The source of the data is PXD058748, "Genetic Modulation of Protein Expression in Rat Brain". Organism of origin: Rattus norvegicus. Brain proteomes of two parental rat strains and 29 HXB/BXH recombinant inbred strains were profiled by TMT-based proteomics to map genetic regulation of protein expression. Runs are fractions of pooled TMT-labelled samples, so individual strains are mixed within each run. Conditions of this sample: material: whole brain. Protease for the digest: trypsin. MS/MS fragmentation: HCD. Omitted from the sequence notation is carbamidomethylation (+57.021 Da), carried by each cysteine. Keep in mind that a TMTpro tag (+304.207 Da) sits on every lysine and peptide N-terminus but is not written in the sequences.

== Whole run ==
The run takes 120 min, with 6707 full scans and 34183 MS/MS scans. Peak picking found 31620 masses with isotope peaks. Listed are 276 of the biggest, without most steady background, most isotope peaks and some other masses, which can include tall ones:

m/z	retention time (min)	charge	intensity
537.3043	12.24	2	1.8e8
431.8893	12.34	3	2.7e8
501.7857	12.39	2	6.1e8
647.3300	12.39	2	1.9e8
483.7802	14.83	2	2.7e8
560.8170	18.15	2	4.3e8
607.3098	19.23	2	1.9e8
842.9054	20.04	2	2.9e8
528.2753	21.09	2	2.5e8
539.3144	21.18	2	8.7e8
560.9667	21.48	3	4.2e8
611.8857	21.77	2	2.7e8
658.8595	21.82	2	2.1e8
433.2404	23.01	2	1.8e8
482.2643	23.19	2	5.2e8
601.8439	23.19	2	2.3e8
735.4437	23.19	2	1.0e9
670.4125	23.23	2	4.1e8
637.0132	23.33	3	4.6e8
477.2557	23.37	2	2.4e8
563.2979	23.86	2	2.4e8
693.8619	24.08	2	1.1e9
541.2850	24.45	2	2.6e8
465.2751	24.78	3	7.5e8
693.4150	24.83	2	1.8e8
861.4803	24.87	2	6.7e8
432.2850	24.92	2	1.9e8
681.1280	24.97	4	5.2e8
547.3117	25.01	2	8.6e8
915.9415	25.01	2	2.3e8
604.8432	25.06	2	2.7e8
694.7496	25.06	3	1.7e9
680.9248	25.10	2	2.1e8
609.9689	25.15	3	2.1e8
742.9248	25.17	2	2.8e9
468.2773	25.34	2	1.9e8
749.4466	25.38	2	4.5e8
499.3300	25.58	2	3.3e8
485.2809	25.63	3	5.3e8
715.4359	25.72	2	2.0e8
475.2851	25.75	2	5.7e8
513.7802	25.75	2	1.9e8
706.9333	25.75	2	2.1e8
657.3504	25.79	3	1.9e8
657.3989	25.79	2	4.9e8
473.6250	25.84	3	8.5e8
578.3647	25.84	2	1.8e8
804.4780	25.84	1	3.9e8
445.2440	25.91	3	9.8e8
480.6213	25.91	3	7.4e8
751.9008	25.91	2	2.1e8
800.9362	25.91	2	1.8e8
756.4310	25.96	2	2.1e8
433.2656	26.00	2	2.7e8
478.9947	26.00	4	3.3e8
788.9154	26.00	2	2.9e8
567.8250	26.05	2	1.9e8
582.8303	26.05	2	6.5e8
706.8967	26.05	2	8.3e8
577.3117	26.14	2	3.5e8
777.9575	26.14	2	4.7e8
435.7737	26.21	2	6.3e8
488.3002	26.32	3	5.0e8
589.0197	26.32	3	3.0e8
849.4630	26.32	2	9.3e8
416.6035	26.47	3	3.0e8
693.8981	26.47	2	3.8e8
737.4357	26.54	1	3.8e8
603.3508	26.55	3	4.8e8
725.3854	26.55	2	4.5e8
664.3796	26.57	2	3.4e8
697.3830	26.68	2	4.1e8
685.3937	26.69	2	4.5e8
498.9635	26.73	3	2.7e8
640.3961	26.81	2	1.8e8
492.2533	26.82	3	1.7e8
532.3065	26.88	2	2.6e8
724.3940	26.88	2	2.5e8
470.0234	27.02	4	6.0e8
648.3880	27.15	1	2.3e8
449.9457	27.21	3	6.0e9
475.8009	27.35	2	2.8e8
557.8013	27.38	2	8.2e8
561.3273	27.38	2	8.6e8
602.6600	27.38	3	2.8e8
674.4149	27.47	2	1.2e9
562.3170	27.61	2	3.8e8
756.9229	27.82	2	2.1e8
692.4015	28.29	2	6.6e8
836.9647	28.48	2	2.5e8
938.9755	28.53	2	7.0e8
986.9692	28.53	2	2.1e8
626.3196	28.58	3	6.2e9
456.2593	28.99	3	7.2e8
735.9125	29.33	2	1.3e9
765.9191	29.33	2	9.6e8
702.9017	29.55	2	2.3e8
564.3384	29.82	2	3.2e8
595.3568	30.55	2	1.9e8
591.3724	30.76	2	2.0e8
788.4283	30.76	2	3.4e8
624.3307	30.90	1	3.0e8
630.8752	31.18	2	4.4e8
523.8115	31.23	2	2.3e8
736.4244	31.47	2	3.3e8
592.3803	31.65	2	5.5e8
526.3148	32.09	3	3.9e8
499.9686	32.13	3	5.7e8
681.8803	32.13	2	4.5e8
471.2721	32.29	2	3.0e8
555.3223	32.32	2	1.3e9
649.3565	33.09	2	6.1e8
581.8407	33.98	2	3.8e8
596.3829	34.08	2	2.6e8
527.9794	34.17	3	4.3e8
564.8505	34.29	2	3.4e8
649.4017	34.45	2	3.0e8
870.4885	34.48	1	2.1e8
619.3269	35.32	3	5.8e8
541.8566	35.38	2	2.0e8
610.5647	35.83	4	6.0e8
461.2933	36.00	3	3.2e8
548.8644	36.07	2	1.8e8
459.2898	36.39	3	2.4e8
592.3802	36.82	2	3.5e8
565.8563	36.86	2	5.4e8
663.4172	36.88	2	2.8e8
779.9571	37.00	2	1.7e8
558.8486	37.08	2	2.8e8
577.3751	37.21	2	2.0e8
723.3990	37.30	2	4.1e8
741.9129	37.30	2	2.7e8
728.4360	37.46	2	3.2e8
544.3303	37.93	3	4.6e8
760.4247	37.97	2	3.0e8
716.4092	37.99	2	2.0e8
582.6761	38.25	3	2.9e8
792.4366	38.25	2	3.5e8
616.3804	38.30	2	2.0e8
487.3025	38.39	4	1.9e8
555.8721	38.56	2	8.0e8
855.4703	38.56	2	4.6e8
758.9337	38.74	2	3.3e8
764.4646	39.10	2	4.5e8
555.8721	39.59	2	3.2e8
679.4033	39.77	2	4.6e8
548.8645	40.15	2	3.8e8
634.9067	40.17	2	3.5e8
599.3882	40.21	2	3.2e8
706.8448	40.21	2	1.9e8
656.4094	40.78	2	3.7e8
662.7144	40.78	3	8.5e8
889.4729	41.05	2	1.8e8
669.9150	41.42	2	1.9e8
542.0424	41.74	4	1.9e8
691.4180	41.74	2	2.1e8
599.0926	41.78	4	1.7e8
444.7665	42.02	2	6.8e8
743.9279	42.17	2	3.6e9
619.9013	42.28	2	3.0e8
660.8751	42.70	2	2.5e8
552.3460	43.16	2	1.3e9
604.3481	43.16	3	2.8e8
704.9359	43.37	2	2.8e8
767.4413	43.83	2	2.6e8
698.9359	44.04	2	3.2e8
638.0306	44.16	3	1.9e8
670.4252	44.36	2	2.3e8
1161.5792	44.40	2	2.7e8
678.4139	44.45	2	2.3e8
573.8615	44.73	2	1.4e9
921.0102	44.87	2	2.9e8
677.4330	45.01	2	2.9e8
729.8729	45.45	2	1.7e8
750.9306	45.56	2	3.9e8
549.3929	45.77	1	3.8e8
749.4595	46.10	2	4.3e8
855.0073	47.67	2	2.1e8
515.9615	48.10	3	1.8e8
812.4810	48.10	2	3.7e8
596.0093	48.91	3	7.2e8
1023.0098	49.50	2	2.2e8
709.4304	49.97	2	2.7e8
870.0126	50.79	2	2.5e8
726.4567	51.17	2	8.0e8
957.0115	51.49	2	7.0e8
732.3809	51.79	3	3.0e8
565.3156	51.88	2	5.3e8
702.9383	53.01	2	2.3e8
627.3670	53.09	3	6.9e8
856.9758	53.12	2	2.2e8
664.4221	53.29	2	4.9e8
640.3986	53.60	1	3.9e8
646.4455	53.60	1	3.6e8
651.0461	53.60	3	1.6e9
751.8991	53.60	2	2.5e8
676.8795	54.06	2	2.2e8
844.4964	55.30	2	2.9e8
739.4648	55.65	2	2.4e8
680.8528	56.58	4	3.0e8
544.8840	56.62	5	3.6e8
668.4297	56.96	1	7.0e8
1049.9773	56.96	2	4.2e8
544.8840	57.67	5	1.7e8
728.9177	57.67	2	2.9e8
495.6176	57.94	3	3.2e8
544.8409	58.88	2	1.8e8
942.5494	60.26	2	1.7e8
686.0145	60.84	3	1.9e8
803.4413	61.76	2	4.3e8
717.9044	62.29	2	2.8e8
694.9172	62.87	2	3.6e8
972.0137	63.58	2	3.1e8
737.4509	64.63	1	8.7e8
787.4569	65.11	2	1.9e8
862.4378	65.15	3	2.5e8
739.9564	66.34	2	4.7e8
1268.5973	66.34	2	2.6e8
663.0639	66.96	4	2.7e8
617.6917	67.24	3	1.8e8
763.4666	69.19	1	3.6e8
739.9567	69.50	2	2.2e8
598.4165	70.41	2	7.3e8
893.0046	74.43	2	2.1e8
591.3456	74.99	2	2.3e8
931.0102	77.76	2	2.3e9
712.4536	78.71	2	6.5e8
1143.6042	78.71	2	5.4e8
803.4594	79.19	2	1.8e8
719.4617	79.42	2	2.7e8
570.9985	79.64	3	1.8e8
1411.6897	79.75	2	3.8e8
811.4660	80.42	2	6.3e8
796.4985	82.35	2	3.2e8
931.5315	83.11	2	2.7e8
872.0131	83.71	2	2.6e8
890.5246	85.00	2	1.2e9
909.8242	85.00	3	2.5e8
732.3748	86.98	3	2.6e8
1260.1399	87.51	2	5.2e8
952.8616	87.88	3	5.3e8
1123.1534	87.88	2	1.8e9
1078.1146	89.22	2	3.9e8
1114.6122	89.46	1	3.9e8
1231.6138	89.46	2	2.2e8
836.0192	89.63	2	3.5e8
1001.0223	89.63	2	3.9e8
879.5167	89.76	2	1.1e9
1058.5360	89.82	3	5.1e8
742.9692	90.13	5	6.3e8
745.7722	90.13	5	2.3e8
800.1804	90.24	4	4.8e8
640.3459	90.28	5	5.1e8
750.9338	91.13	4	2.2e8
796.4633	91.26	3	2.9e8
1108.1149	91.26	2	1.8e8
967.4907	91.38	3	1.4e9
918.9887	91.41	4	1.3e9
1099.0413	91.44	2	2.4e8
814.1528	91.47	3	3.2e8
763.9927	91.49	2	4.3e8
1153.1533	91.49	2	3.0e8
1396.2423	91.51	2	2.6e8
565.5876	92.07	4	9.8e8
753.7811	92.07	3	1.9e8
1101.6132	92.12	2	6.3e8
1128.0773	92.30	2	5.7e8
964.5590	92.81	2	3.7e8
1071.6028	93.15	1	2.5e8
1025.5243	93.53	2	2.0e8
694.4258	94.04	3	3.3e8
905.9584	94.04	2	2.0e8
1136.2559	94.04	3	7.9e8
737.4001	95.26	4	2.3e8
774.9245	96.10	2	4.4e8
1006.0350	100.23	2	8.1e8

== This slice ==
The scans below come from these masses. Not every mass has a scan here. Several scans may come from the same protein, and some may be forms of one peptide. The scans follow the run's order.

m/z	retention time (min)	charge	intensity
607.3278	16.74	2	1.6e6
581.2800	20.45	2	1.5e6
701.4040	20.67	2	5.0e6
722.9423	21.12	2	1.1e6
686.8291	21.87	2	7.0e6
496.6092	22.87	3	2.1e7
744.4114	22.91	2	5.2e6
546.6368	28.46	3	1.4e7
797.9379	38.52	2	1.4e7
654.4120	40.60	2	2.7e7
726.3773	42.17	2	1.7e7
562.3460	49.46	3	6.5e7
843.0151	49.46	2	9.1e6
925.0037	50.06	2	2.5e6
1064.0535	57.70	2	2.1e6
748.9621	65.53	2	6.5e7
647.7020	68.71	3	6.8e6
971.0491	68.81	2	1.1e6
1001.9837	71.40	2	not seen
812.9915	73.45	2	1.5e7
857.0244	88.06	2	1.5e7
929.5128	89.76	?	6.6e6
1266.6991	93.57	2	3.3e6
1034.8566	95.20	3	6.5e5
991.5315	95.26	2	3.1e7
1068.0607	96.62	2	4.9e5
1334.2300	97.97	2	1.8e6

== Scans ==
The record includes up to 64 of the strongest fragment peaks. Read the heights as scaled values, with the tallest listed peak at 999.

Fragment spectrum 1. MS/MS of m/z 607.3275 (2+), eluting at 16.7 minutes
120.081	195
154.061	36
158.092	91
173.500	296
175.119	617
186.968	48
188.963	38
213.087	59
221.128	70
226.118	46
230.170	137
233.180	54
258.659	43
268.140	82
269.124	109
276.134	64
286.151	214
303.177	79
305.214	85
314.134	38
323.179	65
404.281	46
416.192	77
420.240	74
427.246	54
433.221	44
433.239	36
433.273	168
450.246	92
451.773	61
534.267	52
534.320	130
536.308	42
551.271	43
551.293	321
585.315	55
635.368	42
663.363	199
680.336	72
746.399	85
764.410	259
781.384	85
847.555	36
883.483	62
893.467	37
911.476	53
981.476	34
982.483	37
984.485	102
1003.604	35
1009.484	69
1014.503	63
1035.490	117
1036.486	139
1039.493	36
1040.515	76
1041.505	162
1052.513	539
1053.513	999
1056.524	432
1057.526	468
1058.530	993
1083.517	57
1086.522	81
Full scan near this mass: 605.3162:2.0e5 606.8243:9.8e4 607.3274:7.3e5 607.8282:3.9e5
Identified fragments:
175.119,y1
303.177,y2
450.246,y3
551.293,y4
680.336,y5
781.384,y6
433.273,b1
534.320,b2
663.363,b3
764.410,b4
911.476,b5
158.092,y1-NH3
286.151,y2-NH3
433.221,y3-NH3
534.267,y4-NH3
746.399,b4-H2O
893.467,b5-H2O
635.368,a3
883.483,a5
120.081,imm. F
305.214,intact tag
Best hit: QTETFQR - secure, 99%
From: Kallikrein i (Klk6, A0A1R3UDT9)

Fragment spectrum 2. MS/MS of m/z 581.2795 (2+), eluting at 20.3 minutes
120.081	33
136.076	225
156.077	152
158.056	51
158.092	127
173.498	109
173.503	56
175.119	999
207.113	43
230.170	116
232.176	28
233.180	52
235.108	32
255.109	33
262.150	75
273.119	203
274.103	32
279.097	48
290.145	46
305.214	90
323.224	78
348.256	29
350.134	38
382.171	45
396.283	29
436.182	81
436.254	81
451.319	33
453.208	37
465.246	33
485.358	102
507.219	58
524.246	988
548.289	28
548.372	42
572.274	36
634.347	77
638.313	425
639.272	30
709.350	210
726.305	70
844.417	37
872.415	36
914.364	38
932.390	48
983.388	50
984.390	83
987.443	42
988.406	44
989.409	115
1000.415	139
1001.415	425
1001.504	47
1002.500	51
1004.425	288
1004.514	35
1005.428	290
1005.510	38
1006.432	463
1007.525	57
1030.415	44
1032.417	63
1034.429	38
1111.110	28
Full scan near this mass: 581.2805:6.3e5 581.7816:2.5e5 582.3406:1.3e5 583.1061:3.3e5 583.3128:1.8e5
Identified fragments:
175.119,y1
290.145,y2
453.208,y3
524.246,y4
639.272,y5
726.305,y6
436.254,b1
638.313,b3
709.350,b4
872.415,b5
987.443,b6
158.092,y1-NH3
273.119,y2-NH3
436.182,y3-NH3
507.219,y4-NH3
844.417,a5
572.274,parent-H2O++
207.113,int AY-CO
235.108,int AY
274.103,int SDA
279.097,int YD
350.134,int DAY
136.076,imm. Y
305.214,intact tag
Best hit: MSDAYDR - probable, 90%
From: Purine nucleoside phosphorylase (Pnp, P85973)

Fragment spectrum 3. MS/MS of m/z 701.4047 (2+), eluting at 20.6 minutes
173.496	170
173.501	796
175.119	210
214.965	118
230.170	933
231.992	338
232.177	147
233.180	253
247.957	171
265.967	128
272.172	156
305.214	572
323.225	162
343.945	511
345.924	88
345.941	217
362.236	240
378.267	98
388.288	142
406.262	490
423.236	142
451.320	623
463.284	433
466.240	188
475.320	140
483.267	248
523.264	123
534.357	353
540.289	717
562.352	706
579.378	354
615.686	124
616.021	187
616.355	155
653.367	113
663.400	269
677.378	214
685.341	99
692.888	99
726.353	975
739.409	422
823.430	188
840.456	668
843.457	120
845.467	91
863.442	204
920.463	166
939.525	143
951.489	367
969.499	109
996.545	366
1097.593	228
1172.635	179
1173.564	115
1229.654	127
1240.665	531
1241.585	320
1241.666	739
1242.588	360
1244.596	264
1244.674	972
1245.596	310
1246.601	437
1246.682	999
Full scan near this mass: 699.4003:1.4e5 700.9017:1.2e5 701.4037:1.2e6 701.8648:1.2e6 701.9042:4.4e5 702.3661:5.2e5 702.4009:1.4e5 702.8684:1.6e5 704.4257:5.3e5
Identified fragments:
451.320,y1
579.378,y2
739.409,y3
840.456,y4
939.525,y5
996.545,y6
406.262,b1
463.284,b2
562.352,b3
663.400,b4
823.430,b5
951.489,b6
378.267,a1
534.357,a3
692.888,parent-NH3++
305.214,intact tag
Best hit: TGVTCQK - secure, 99%
From: Plasminogen (Plg, Q01177)

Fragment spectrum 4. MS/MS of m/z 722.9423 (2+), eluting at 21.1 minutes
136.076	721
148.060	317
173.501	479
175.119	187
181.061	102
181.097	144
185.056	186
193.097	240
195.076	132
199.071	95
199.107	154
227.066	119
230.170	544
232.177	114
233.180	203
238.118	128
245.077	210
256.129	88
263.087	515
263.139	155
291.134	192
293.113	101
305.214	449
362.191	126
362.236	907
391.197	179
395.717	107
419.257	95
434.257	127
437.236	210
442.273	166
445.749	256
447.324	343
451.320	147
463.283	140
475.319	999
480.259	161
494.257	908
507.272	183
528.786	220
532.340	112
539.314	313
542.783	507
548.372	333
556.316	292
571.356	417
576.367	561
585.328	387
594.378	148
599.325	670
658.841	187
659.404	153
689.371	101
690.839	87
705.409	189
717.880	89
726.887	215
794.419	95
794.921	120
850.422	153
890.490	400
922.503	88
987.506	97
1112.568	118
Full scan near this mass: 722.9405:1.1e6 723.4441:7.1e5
Identified fragments:
451.320,y1
548.372,y2
362.236,b1
463.283,b2
659.404,b4
532.340,a3
305.214,intact tag
Best hit: GTPVHTPK - probable, 90%
From: BR serine/threonine kinase 2 (Brsk2, A0A8I6ABA6)

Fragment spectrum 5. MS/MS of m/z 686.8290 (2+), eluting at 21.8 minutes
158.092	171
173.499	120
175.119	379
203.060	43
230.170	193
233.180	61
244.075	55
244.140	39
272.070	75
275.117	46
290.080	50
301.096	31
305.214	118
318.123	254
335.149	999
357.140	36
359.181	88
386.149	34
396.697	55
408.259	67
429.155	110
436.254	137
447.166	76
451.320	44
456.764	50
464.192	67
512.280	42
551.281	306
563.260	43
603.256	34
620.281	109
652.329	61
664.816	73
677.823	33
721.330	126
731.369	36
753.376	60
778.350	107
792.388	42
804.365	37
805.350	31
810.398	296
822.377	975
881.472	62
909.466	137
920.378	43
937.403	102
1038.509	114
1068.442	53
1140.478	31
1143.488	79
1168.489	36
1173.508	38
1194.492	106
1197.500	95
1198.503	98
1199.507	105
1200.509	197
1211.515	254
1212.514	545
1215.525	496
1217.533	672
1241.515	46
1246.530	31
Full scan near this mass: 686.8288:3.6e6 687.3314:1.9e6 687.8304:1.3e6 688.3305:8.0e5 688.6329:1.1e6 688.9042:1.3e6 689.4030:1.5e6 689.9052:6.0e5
Identified fragments:
175.119,y1
335.149,y2
464.192,y3
563.260,y4
620.281,y5
721.330,y6
822.377,y7
937.403,y8
436.254,b1
551.281,b2
652.329,b3
753.376,b4
810.398,b5
909.466,b6
1038.509,b7
158.092,y1-NH3
318.123,y2-NH3
447.166,y3-NH3
603.256,y5-NH3
804.365,y7-H2O
805.350,y7-NH3
920.378,y8-NH3
792.388,b5-H2O
408.259,a1
881.472,a6
677.823,parent-H2O++
272.070,int EC-H2O
290.080,int EC
305.214,intact tag
Best hit: MDTTGVECR - secure, 99%
From: Adenylate cyclase type 9 (Adcy9, M0R5U4)

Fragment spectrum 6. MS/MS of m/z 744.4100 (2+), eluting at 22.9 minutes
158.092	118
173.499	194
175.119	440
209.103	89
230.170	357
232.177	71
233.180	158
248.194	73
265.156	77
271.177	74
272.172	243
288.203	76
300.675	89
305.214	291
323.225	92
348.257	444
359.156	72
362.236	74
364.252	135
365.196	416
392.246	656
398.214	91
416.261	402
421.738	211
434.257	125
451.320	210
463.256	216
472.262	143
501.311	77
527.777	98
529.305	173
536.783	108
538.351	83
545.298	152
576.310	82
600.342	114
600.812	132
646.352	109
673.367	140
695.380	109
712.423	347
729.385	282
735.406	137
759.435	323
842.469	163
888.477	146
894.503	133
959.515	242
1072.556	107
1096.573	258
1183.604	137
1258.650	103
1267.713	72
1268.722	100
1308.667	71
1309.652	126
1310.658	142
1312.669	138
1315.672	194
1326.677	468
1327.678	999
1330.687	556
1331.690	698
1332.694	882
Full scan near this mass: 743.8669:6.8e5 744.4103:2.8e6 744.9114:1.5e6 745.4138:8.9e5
Identified fragments:
175.119,y1
288.203,y2
416.261,y3
545.298,y4
646.352,y5
759.435,y6
888.477,y7
959.515,y8
1096.573,y9
392.246,b1
529.305,b2
600.342,b3
729.385,b4
842.469,b5
421.738,b5++
472.262,b6++
1072.556,b7
536.783,b7++
600.812,b8++
158.092,y1-NH3
271.177,y2-NH3
463.256,b6-H2O++
527.777,b7-H2O++
364.252,a1
501.311,a2
735.406,parent-H2O++
359.156,int TEQ
305.214,intact tag
Best hit: SHAELTEQIR - secure, 99%
From: MIA SH3 domain ER export factor 3 (Mia3, A0ABK0LMS4)

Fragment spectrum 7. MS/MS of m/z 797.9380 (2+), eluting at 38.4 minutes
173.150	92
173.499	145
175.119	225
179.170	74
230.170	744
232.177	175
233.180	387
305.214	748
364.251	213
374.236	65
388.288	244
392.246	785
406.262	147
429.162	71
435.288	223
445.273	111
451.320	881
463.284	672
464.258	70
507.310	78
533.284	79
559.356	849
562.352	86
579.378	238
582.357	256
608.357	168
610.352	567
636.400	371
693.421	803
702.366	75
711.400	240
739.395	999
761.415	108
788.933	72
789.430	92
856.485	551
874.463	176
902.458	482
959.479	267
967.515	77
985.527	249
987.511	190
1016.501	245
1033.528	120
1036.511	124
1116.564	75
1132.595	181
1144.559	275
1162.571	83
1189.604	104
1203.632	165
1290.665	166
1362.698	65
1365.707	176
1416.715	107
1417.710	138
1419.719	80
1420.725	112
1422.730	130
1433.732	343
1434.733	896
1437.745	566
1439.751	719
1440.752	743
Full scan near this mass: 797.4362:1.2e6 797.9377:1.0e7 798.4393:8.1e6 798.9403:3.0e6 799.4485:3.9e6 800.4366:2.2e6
Identified fragments:
451.320,y1
579.378,y2
636.400,y3
693.421,y4
856.485,y5
985.527,y6
1132.595,y7
1203.632,y8
392.246,b1
463.284,b2
610.352,b3
739.395,b4
902.458,b5
959.479,b6
1016.501,b7
1144.559,b8
562.352,y2-NH3
967.515,y6-H2O
445.273,b2-H2O
364.251,a1
435.288,a2
582.357,a3
711.400,a4
874.463,a5
1116.564,a8
788.933,parent-H2O++
789.430,parent-NH3++
305.214,intact tag
Best hit: SAFEYGGQK - secure, 99%
From: Delta-1-pyrroline-5-carboxylate dehydrogenase, mitochondrial (Q7TP27)

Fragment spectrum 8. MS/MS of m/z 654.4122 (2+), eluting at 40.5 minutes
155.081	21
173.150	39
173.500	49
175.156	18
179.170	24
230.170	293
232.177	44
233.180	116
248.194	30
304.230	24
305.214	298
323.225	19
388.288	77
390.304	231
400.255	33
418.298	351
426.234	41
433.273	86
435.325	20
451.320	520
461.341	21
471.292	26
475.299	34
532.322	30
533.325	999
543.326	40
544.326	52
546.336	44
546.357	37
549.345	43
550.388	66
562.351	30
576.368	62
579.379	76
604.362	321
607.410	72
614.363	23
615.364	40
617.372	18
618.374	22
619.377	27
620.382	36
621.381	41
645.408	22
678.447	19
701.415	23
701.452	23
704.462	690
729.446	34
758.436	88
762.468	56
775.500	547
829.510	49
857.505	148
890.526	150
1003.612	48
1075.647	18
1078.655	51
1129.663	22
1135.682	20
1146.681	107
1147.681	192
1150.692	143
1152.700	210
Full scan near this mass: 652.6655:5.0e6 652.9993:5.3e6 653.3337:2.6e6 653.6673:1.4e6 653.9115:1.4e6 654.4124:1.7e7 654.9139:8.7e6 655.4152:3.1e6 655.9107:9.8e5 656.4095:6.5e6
Identified fragments:
451.320,y1
550.388,y2
607.410,y3
704.462,y4
775.500,y5
890.526,y6
418.298,b1
533.325,b2
604.362,b3
701.415,b4
758.436,b5
857.505,b6
390.304,a1
576.368,a3
829.510,a6
645.408,parent-H2O++
155.081,int PG
305.214,intact tag
Best hit: IDAPGVK - secure, 99%
From: Xaa-Pro aminopeptidase 1 (Xpnpep1, O54975)

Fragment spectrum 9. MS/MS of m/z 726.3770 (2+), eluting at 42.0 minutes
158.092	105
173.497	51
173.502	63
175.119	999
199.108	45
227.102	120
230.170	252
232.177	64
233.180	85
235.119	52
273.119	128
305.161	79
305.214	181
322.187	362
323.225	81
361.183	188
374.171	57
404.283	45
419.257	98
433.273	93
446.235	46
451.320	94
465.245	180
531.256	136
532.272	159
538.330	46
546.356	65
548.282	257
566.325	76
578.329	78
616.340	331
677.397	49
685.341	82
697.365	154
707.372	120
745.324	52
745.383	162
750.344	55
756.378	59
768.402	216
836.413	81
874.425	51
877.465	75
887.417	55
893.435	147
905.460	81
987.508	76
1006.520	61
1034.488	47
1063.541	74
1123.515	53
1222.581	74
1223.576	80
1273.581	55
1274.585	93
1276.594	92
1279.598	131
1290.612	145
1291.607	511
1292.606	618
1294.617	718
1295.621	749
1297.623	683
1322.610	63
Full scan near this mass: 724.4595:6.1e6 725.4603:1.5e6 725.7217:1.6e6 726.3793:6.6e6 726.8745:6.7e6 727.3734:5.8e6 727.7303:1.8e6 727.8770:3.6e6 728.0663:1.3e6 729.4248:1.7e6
Identified fragments:
175.119,y1
446.235,y4
616.340,y6
745.383,y7
874.425,y8
987.508,y9
465.245,b1
578.329,b2
707.372,b3
836.413,b4
893.435,b5
1006.520,b6
1063.541,b7
158.092,y1-NH3
273.119,y2-NH3
305.214,intact tag
Best hit: CLEEGLGVDR - secure, 99%
From: Excitatory amino acid transporter 4 (Slc1a6, O35921)

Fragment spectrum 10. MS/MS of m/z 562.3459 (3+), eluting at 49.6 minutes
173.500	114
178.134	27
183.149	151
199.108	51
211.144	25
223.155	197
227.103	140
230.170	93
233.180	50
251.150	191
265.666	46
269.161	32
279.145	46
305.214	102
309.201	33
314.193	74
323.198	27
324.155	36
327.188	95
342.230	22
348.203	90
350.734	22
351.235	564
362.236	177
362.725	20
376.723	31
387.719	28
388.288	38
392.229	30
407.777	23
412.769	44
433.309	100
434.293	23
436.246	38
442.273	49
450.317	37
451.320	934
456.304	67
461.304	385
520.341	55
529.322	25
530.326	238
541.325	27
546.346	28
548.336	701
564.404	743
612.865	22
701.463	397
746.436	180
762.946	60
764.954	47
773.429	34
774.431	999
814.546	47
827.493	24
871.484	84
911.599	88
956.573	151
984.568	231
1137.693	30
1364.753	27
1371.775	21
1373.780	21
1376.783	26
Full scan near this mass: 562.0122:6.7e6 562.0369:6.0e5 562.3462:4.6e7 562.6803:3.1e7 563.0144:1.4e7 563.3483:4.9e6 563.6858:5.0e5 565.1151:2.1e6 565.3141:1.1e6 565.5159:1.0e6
Identified fragments:
451.320,y1
564.404,y2
701.463,y3
351.235,y3++
814.546,y4
407.777,y4++
911.599,y5
456.304,y5++
1137.693,y7
612.865,y8++
362.236,b1
461.304,b2
548.336,b3
774.431,b5
871.484,b6
984.568,b7
434.293,y1-NH3
530.326,b3-H2O
433.309,a2
520.341,a3
746.436,a5
956.573,a7
183.149,int PI-CO
199.108,int PE-CO
211.144,int PI
223.155,int IH-CO
227.103,int PE
251.150,int IH
324.155,int PEP
348.203,int PIH
305.214,intact tag
Best hit: GVSPEPIHLK - secure, 99%
From: Dynamin-1-like protein (Dnm1l, O35303)

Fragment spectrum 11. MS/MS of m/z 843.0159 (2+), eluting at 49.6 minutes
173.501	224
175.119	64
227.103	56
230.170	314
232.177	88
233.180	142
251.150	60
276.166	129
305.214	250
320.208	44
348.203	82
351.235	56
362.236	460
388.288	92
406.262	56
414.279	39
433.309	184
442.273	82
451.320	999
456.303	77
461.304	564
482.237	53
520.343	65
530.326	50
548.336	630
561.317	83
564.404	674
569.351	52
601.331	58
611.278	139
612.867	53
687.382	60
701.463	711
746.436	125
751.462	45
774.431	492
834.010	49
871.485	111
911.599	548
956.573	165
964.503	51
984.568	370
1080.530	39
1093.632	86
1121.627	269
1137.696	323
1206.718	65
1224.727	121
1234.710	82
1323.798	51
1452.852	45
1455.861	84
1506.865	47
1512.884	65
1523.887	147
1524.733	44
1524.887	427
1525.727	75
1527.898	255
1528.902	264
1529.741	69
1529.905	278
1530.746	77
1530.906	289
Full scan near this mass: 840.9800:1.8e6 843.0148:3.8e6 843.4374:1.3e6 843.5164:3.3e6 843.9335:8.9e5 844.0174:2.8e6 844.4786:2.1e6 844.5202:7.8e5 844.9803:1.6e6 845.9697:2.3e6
Same neutral mass as scan 10, at another charge and at about the same time. Recurring here: that scan's b7, y1, y2, y3, y5, y5++, y7 and y8++.
Identified fragments:
451.320,y1
564.404,y2
701.463,y3
911.599,y5
456.303,y5++
1137.696,y7
569.351,y7++
1224.727,y8
612.867,y8++
1323.798,y9
362.236,b1
461.304,b2
548.336,b3
774.431,b5
871.485,b6
984.568,b7
1121.627,b8
561.317,b8++
1234.710,b9
1206.718,y8-H2O
530.326,b3-H2O
433.309,a2
520.343,a3
746.436,a5
956.573,a7
1093.632,a8
834.010,parent-H2O++
227.103,int PE
251.150,int IH
348.203,int PIH
687.382,int PEPIHL
305.214,intact tag
Best hit: GVSPEPIHLK - secure, 99%
From: Dynamin-1-like protein (Dnm1l, O35303)

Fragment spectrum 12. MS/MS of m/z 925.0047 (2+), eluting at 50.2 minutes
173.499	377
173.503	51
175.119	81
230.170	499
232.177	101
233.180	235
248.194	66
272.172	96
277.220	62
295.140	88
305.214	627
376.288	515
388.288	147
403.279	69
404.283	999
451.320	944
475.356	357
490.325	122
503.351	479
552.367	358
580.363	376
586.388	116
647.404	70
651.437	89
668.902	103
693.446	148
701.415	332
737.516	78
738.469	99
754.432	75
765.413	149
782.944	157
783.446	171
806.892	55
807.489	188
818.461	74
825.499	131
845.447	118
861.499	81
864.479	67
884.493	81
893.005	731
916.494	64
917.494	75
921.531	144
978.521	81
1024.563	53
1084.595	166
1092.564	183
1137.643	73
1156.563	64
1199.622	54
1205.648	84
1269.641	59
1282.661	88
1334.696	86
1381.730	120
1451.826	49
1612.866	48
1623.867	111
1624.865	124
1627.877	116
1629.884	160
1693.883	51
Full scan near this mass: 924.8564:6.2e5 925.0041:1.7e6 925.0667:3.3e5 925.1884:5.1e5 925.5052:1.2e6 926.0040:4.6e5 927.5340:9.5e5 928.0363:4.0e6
Identified fragments:
451.320,y1
580.363,y2
693.446,y3
807.489,y4
921.531,y5
1084.595,y6
1199.622,y7
404.283,b1
503.351,b2
765.413,b4
1156.563,b7
1269.641,b8
1282.661,y8-CH4SO
1381.730,y9-CH4SO
586.388,b3-CH4SO
701.415,b4-CH4SO
864.479,b5-CH4SO
978.521,b6-CH4SO
1092.564,b7-CH4SO
1205.648,b8-CH4SO
1334.696,b9-CH4SO
376.288,a1
475.356,a2
893.005,parent-CH4SO++
916.494,parent-NH3++
305.214,intact tag
Best hit: VVM[Oxidation]DYNNLEK - secure, 99%
From: Purine nucleoside phosphorylase (Pnp, P85973)

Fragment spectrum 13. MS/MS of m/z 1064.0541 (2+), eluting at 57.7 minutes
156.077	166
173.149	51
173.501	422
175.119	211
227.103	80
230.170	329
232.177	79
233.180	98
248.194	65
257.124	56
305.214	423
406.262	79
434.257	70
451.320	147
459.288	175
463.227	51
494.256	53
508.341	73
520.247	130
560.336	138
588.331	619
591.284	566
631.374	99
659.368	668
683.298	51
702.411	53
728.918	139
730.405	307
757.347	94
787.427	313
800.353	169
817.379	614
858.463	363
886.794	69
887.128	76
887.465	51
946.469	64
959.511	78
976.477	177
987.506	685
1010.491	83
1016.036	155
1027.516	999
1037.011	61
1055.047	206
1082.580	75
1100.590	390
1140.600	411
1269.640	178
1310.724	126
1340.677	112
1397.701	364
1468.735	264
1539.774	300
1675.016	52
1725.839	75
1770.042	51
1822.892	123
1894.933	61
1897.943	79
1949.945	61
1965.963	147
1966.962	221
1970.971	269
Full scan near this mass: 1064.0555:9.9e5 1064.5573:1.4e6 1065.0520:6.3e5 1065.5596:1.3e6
Identified fragments:
175.119,y1
463.227,y5
520.247,y6
591.284,y7
817.379,y9
1027.516,y11
1140.600,y12
1269.640,y13
1340.677,y14
1397.701,y15
1468.735,y16
1539.774,y17
1725.839,y19
459.288,b2
588.331,b3
659.368,b4
730.405,b5
787.427,b6
858.463,b7
987.506,b8
1100.590,b9
1310.724,b11
800.353,y9-NH3
1010.491,y11-NH3
1082.580,b9-H2O
560.336,a3
631.374,a4
702.411,a5
959.511,a8
1055.047,parent-H2O++
227.103,int PE
305.214,intact tag
Best hit: PGEAAGAELPLPEAGGSGSR - secure, 99%
From: NAC alpha domain containing (Nacad, A0ABK0L8A8)

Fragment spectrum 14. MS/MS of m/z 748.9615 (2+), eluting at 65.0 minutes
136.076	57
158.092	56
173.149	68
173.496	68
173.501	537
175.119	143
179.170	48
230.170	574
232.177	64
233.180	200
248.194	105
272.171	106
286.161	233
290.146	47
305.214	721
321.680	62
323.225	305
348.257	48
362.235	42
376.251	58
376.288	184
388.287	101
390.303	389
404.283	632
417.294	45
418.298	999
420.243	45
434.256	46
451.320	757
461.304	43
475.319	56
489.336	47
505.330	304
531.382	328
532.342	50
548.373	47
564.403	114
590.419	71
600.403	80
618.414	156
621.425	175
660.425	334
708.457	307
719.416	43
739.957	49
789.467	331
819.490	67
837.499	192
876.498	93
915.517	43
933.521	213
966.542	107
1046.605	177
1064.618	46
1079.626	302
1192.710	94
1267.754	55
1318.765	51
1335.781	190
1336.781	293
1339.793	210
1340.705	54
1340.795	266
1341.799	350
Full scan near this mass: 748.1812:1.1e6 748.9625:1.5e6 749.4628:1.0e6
Identified fragments:
451.320,y1
564.403,y2
621.425,y3
708.457,y4
837.499,y5
966.542,y6
1079.626,y7
418.298,b1
531.382,b2
660.425,b3
789.467,b4
876.498,b5
933.521,b6
1046.605,b7
819.490,y5-H2O
915.517,b6-H2O
390.303,a1
739.957,parent-H2O++
305.214,intact tag
Best hit: ILEESGLK - secure, 99%
From: Flavin reductase (NADPH) (Blvrb, A0A8I5ZUN1)

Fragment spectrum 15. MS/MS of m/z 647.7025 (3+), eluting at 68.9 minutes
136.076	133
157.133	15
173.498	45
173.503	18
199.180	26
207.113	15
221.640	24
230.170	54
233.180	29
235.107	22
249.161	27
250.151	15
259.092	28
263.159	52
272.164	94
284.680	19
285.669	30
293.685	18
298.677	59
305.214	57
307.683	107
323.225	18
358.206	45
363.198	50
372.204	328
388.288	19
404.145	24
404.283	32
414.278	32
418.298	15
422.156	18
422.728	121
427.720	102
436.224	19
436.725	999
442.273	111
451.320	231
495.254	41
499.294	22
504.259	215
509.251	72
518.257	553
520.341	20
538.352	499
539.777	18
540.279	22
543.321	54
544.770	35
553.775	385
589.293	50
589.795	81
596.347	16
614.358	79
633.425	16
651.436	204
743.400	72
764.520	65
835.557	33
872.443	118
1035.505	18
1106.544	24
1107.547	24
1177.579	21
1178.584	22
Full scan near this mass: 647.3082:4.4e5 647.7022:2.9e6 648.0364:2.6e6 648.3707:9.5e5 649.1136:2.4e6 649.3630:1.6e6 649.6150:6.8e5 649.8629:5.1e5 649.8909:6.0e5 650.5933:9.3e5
Identified fragments:
451.320,y1
538.352,y2
651.436,y3
764.520,y4
835.557,y5
442.273,b1
221.640,b1++
543.321,b2
272.164,b2++
614.358,b3
307.683,b3++
743.400,b4
372.204,b4++
872.443,b5
436.725,b5++
1035.505,b6
518.257,b6++
1106.544,b7
553.775,b7++
1177.579,b8
589.293,b8++
520.341,y2-H2O
633.425,y3-H2O
263.159,b2-H2O++
596.347,b3-H2O
298.677,b3-H2O++
363.198,b4-H2O++
427.720,b5-H2O++
509.251,b6-H2O++
544.770,b7-H2O++
414.278,a1
207.113,int YA-CO
235.107,int YA
259.092,int EE
404.145,int EEY-H2O
422.156,int EEY
136.076,imm. Y
305.214,intact tag
1107.547,b7 isotope
1178.584,b8 isotope
Best hit: HTAEEYAALLSK - secure, 99%
From: NmrA-like family domain-containing protein 1 (RGD1311451_predicted, A6K4R6)

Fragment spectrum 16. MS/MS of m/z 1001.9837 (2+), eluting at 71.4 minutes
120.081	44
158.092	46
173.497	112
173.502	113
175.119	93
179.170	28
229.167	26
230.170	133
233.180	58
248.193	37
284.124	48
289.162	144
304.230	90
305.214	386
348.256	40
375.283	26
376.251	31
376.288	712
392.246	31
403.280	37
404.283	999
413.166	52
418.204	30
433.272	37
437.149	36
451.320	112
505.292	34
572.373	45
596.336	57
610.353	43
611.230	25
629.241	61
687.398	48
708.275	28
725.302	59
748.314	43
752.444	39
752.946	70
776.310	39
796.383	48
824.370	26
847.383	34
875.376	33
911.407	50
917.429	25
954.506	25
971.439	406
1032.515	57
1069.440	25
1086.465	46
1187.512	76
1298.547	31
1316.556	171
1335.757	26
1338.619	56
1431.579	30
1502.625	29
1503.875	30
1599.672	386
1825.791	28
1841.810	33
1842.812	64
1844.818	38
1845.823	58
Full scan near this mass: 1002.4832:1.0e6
Identified fragments:
175.119,y1
289.162,y3
418.204,y4
725.302,y6
824.370,y7
971.439,y8
1086.465,y9
1187.512,y10
1316.556,y11
1431.579,y12
1502.625,y13
1599.672,y14
404.283,b1
572.373,b3
687.398,b4
1032.515,b7
158.092,y1-NH3
708.275,y6-NH3
1069.440,y9-NH3
1298.547,y11-H2O
376.288,a1
284.124,int PAD
413.166,int PADE
437.149,int CFE
629.241,int PADETD
120.081,imm. F
305.214,intact tag
Best hit: VPADETDFVCFEGGR - probable, 90%
From: MIA SH3 domain ER export factor 3 (Mia3, A0ABK0LMS4)

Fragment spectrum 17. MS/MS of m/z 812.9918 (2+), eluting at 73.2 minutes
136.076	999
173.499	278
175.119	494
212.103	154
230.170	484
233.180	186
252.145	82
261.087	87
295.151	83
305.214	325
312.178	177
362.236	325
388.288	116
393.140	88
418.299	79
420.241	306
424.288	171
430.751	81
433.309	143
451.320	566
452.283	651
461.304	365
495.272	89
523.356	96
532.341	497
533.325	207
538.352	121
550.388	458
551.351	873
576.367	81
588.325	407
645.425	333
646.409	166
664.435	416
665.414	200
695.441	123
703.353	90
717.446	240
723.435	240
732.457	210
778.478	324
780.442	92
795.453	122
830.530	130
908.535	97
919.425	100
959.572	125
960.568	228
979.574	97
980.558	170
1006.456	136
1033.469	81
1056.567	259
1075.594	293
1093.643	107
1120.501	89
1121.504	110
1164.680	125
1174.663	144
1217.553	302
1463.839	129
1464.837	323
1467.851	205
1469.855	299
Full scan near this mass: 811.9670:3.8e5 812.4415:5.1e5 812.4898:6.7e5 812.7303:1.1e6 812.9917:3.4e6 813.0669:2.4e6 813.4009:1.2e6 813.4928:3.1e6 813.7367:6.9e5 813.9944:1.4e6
Identified fragments:
451.320,y1
550.388,y2
665.414,y3
780.442,y4
980.558,y6
1093.643,y7
1164.680,y8
362.236,b1
461.304,b2
532.341,b3
645.425,b4
732.457,b5
960.568,b7
1075.594,b8
1174.663,b9
433.309,a2
305.214,intact tag
Best hit: GVALSLDDVK - secure, 99%
From: Acid-sensing ion channel 1 (Asic1, P55926)
Probable second peptide in the scan: DLLALEQSK, charge 2, m/z 812.99; its peaks: b2 533.325, y2 538.352, b3 646.409, b4 717.446, y4 795.453, b5 830.530, y5 908.535, b6 959.572, y6 979.574

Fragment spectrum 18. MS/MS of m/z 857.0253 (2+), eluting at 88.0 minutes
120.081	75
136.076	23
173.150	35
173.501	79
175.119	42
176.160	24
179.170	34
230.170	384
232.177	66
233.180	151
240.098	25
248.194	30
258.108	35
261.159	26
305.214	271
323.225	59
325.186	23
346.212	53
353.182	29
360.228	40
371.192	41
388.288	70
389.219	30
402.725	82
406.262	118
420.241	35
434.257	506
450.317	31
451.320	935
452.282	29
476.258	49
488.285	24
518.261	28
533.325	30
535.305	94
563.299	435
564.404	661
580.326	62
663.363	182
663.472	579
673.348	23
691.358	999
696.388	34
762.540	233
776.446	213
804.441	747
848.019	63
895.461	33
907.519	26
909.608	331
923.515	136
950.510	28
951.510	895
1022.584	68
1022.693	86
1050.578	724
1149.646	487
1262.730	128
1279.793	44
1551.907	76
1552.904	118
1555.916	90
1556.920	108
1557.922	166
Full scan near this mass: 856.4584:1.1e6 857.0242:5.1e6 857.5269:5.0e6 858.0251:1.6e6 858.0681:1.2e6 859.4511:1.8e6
Identified fragments:
451.320,y1
564.404,y2
663.472,y3
762.540,y4
909.608,y5
1022.693,y6
1279.793,y8
434.257,b1
563.299,b2
691.358,b3
804.441,b4
951.510,b5
1050.578,b6
1149.646,b7
1262.730,b8
673.348,b3-H2O
406.262,a1
535.305,a2
663.363,a3
776.446,a4
923.515,a5
1022.584,a6
848.019,parent-H2O++
240.098,int EQ-H2O
258.108,int EQ
261.159,int IF
346.212,int FVV
353.182,int EQI-H2O
360.228,int IFV
371.192,int EQI
389.219,int QIF
488.285,int QIFV
518.261,int EQIF
120.081,imm. F
305.214,intact tag
Best hit: EEQIFVVIK - secure, 99%
From: BR serine/threonine kinase 2 (Brsk2, A0A8I6ABA6)

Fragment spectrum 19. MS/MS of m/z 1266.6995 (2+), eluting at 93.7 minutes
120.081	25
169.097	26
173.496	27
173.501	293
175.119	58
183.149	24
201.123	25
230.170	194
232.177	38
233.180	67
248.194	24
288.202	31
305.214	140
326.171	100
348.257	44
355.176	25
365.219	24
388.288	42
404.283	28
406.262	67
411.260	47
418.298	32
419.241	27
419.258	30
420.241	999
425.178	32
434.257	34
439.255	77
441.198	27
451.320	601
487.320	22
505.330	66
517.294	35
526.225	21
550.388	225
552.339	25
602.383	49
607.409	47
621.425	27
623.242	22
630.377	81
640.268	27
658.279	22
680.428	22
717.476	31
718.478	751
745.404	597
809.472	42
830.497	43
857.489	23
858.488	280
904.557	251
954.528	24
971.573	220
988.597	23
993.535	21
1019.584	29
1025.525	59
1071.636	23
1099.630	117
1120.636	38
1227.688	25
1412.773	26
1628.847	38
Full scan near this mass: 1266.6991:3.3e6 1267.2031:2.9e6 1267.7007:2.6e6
Identified fragments:
451.320,y1
550.388,y2
621.425,y3
718.478,y4
904.557,y5
1019.584,y6
1120.636,y7
420.241,b1
517.294,b2
630.377,b3
745.404,b4
858.488,b5
971.573,b6
1099.630,b7
1227.688,b8
1412.773,b10
1628.847,b12
602.383,a3
830.497,a5
1071.636,a7
169.097,int PA
326.171,int PLD
355.176,int WPA
439.255,int PLDI
552.339,int PLDII
305.214,intact tag
Best hit: DPLDIIQQGQTDWPAVK - secure, 99%
From: Teneurin-2 (Tenm2, Q9R1K2)

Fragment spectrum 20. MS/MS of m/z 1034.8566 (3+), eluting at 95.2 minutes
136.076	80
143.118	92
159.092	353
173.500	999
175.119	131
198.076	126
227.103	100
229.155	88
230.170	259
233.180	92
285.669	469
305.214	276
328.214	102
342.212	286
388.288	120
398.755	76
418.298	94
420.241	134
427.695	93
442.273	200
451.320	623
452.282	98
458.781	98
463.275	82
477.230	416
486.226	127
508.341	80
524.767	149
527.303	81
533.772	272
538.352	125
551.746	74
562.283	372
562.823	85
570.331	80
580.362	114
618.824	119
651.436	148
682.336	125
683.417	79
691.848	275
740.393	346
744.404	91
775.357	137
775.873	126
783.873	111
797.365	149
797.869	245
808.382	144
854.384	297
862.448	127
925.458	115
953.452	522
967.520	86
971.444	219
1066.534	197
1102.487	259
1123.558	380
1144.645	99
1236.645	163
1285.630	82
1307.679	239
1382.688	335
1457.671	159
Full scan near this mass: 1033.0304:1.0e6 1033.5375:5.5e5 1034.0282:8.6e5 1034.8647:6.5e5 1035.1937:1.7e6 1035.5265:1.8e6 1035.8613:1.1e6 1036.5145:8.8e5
Identified fragments:
451.320,y1
580.362,y2
740.393,y3
967.520,y6
1285.630,y10
1382.688,y11
691.848,y11++
420.241,b1
682.336,b3
797.365,b4
854.384,b5
953.452,b6
1066.534,b7
1123.558,b8
1236.645,b9
1307.679,b10
925.458,y16-NH3++
159.092,imm. W
305.214,intact tag
Best hit: DFDDGVLGLAWVGAPSGSSGGICEK - secure, 99%
From: Disintegrin and metalloproteinase domain-containing protein 10 (Adam10, Q10743)

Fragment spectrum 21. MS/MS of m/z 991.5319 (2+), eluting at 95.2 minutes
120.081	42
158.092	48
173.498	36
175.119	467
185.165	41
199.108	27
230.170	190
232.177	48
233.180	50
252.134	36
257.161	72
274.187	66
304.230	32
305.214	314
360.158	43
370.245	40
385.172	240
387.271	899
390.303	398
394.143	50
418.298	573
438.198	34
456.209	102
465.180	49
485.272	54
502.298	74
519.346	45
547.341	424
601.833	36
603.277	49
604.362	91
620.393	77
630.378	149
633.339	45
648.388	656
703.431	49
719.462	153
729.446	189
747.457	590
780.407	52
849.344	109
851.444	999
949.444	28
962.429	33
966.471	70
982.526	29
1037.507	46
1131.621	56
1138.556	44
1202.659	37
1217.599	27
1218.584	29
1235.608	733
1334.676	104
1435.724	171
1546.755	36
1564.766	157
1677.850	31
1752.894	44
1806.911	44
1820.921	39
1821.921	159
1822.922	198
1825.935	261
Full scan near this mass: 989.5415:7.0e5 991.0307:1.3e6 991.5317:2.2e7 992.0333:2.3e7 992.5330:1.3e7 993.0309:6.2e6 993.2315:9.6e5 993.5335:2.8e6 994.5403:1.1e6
Identified fragments:
175.119,y1
274.187,y2
387.271,y3
502.298,y4
633.339,y5
780.407,y6
851.444,y7
966.471,y8
1037.507,y9
1138.556,y10
1235.608,y11
1334.676,y12
1435.724,y13
1564.766,y14
418.298,b1
547.341,b2
648.388,b3
747.457,b4
1131.621,b8
1202.659,b9
158.092,y1-NH3
257.161,y2-NH3
370.245,y3-NH3
485.272,y4-NH3
949.444,y8-NH3
1217.599,y11-H2O
1218.584,y11-NH3
1546.755,y14-H2O
630.378,b3-H2O
729.446,b4-H2O
390.303,a1
519.346,a2
620.393,a3
719.462,a4
982.526,parent-H2O++
199.108,int PT
360.158,int MDL
385.172,int PTAD
394.143,int FMD
456.209,int PTADA
465.180,int DAFM
603.277,int PTADAF
120.081,imm. F
305.214,intact tag
Best hit: IETVPTADAFMDLVR - secure, 99%
From: Excitatory amino acid transporter 4 (Slc1a6, O35921)

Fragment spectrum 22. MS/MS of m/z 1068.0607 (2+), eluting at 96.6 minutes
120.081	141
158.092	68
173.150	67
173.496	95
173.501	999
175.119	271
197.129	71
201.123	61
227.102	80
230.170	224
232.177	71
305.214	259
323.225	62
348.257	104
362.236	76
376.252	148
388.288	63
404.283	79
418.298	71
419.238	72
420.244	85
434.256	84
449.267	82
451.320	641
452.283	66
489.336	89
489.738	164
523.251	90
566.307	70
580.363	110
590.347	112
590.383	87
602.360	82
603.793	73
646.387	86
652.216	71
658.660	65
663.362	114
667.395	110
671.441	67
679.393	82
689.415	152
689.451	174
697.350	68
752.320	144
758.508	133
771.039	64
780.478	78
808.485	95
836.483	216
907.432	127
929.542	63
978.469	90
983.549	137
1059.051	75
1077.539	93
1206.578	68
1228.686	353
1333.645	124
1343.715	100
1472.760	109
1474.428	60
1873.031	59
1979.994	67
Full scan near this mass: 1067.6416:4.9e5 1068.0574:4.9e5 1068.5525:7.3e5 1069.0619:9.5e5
Identified fragments:
175.119,y1
602.360,y5
929.542,y8
1228.686,y11
1343.715,y12
1472.760,y13
362.236,b1
449.267,b2
663.362,b4
907.432,b6
978.469,b7
1077.539,b8
1206.578,b9
158.092,y1-NH3
1059.051,parent-H2O++
305.214,intact tag
Best hit: GSVDEDAVEVVELLNSR - secure, 99%
From: tRNA wybutosine-synthesizing protein 3 homolog (Tyw3, D3ZHR8)

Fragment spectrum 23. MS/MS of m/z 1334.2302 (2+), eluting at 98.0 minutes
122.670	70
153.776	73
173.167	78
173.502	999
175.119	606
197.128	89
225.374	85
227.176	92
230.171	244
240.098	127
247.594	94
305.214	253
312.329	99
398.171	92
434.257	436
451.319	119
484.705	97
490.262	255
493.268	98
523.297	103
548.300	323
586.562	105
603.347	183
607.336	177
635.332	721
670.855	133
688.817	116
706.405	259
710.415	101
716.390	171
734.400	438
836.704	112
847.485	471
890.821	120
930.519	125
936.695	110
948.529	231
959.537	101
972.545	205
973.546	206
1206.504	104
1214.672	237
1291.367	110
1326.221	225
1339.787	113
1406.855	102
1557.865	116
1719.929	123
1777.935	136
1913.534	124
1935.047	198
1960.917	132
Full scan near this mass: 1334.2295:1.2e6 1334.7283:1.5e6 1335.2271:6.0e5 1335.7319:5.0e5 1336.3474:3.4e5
Identified fragments:
175.119,y1
490.262,y4
603.347,y5
972.545,y8
1214.672,y10
1719.929,y14
434.257,b1
548.300,b2
635.332,b3
734.400,b4
847.485,b5
948.529,b6
716.390,b4-H2O
930.519,b6-H2O
607.336,a3
706.405,a4
227.176,int IL
305.214,intact tag
973.546,y8 isotope
Best hit: ENSVLTYQTILEQQILSIDR - secure, 99%
From: Protein phosphatase 1L (Ppm1l, A6J5N2)

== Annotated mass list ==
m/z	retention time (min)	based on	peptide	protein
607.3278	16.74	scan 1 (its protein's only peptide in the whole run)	QTETFQR	Klk6 (rests on one peptide)
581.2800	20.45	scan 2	MSDAYDR	Pnp
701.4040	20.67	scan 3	TGVTCQK	Plg
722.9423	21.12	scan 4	GTPVHTPK	Brsk2
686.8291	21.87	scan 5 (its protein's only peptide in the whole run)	MDTTGVECR	Adcy9 (rests on one peptide)
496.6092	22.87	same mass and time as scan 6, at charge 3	SHAELTEQIR	Mia3
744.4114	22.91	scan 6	SHAELTEQIR	Mia3
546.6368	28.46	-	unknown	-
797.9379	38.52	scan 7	SAFEYGGQK	Delta-1-pyrroline-5-carboxylate dehydrogenase, mitochondrial (Q7TP27)
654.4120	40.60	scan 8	IDAPGVK	Xpnpep1
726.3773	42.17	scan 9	CLEEGLGVDR	Slc1a6
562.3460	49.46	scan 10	GVSPEPIHLK	Dnm1l
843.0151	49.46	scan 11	GVSPEPIHLK	Dnm1l
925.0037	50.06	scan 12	VVM[Oxidation]DYNNLEK	Pnp
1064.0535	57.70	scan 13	PGEAAGAELPLPEAGGSGSR	Nacad
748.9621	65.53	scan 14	ILEESGLK	Blvrb
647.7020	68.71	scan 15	HTAEEYAALLSK	NmrA-like family domain-containing protein 1 (A6K4R6)
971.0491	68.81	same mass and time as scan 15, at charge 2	HTAEEYAALLSK	NmrA-like family domain-containing protein 1 (A6K4R6)
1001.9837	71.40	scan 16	VPADETDFVCFEGGR	Mia3
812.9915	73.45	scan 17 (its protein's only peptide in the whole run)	GVALSLDDVK	Asic1 (rests on one peptide)
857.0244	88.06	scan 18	EEQIFVVIK	Brsk2
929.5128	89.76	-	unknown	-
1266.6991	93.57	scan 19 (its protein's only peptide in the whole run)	DPLDIIQQGQTDWPAVK	Tenm2 (rests on one peptide)
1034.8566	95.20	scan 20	DFDDGVLGLAWVGAPSGSSGGICEK	Adam10
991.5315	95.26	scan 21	IETVPTADAFMDLVR	Slc1a6
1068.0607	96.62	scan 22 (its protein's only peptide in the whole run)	GSVDEDAVEVVELLNSR	Tyw3 (rests on one peptide)
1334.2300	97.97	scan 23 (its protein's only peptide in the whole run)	ENSVLTYQTILEQQILSIDR	Ppm1l (rests on one peptide)

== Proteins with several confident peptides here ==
- Scans 2 and 12: 2 peptides of Purine nucleoside phosphorylase (Pnp, P85973). These scans cover residues 162-168 and 245-254 of its 289 residues.
- Scans 4 and 18: 2 peptides of BR serine/threonine kinase 2 (Brsk2, A0A8I6ABA6). These scans cover residues 569-576 and 654-662 of its 797 residues.
- Scans 6 and 16: 2 peptides of MIA SH3 domain ER export factor 3 (Mia3, A0ABK0LMS4). These scans cover residues 115-129 and 1439-1448 of its 1968 residues.
- Scans 9 and 21: 2 peptides of Excitatory amino acid transporter 4 (Slc1a6, O35921). These scans cover residues 166-180 and 397-406 of its 561 residues.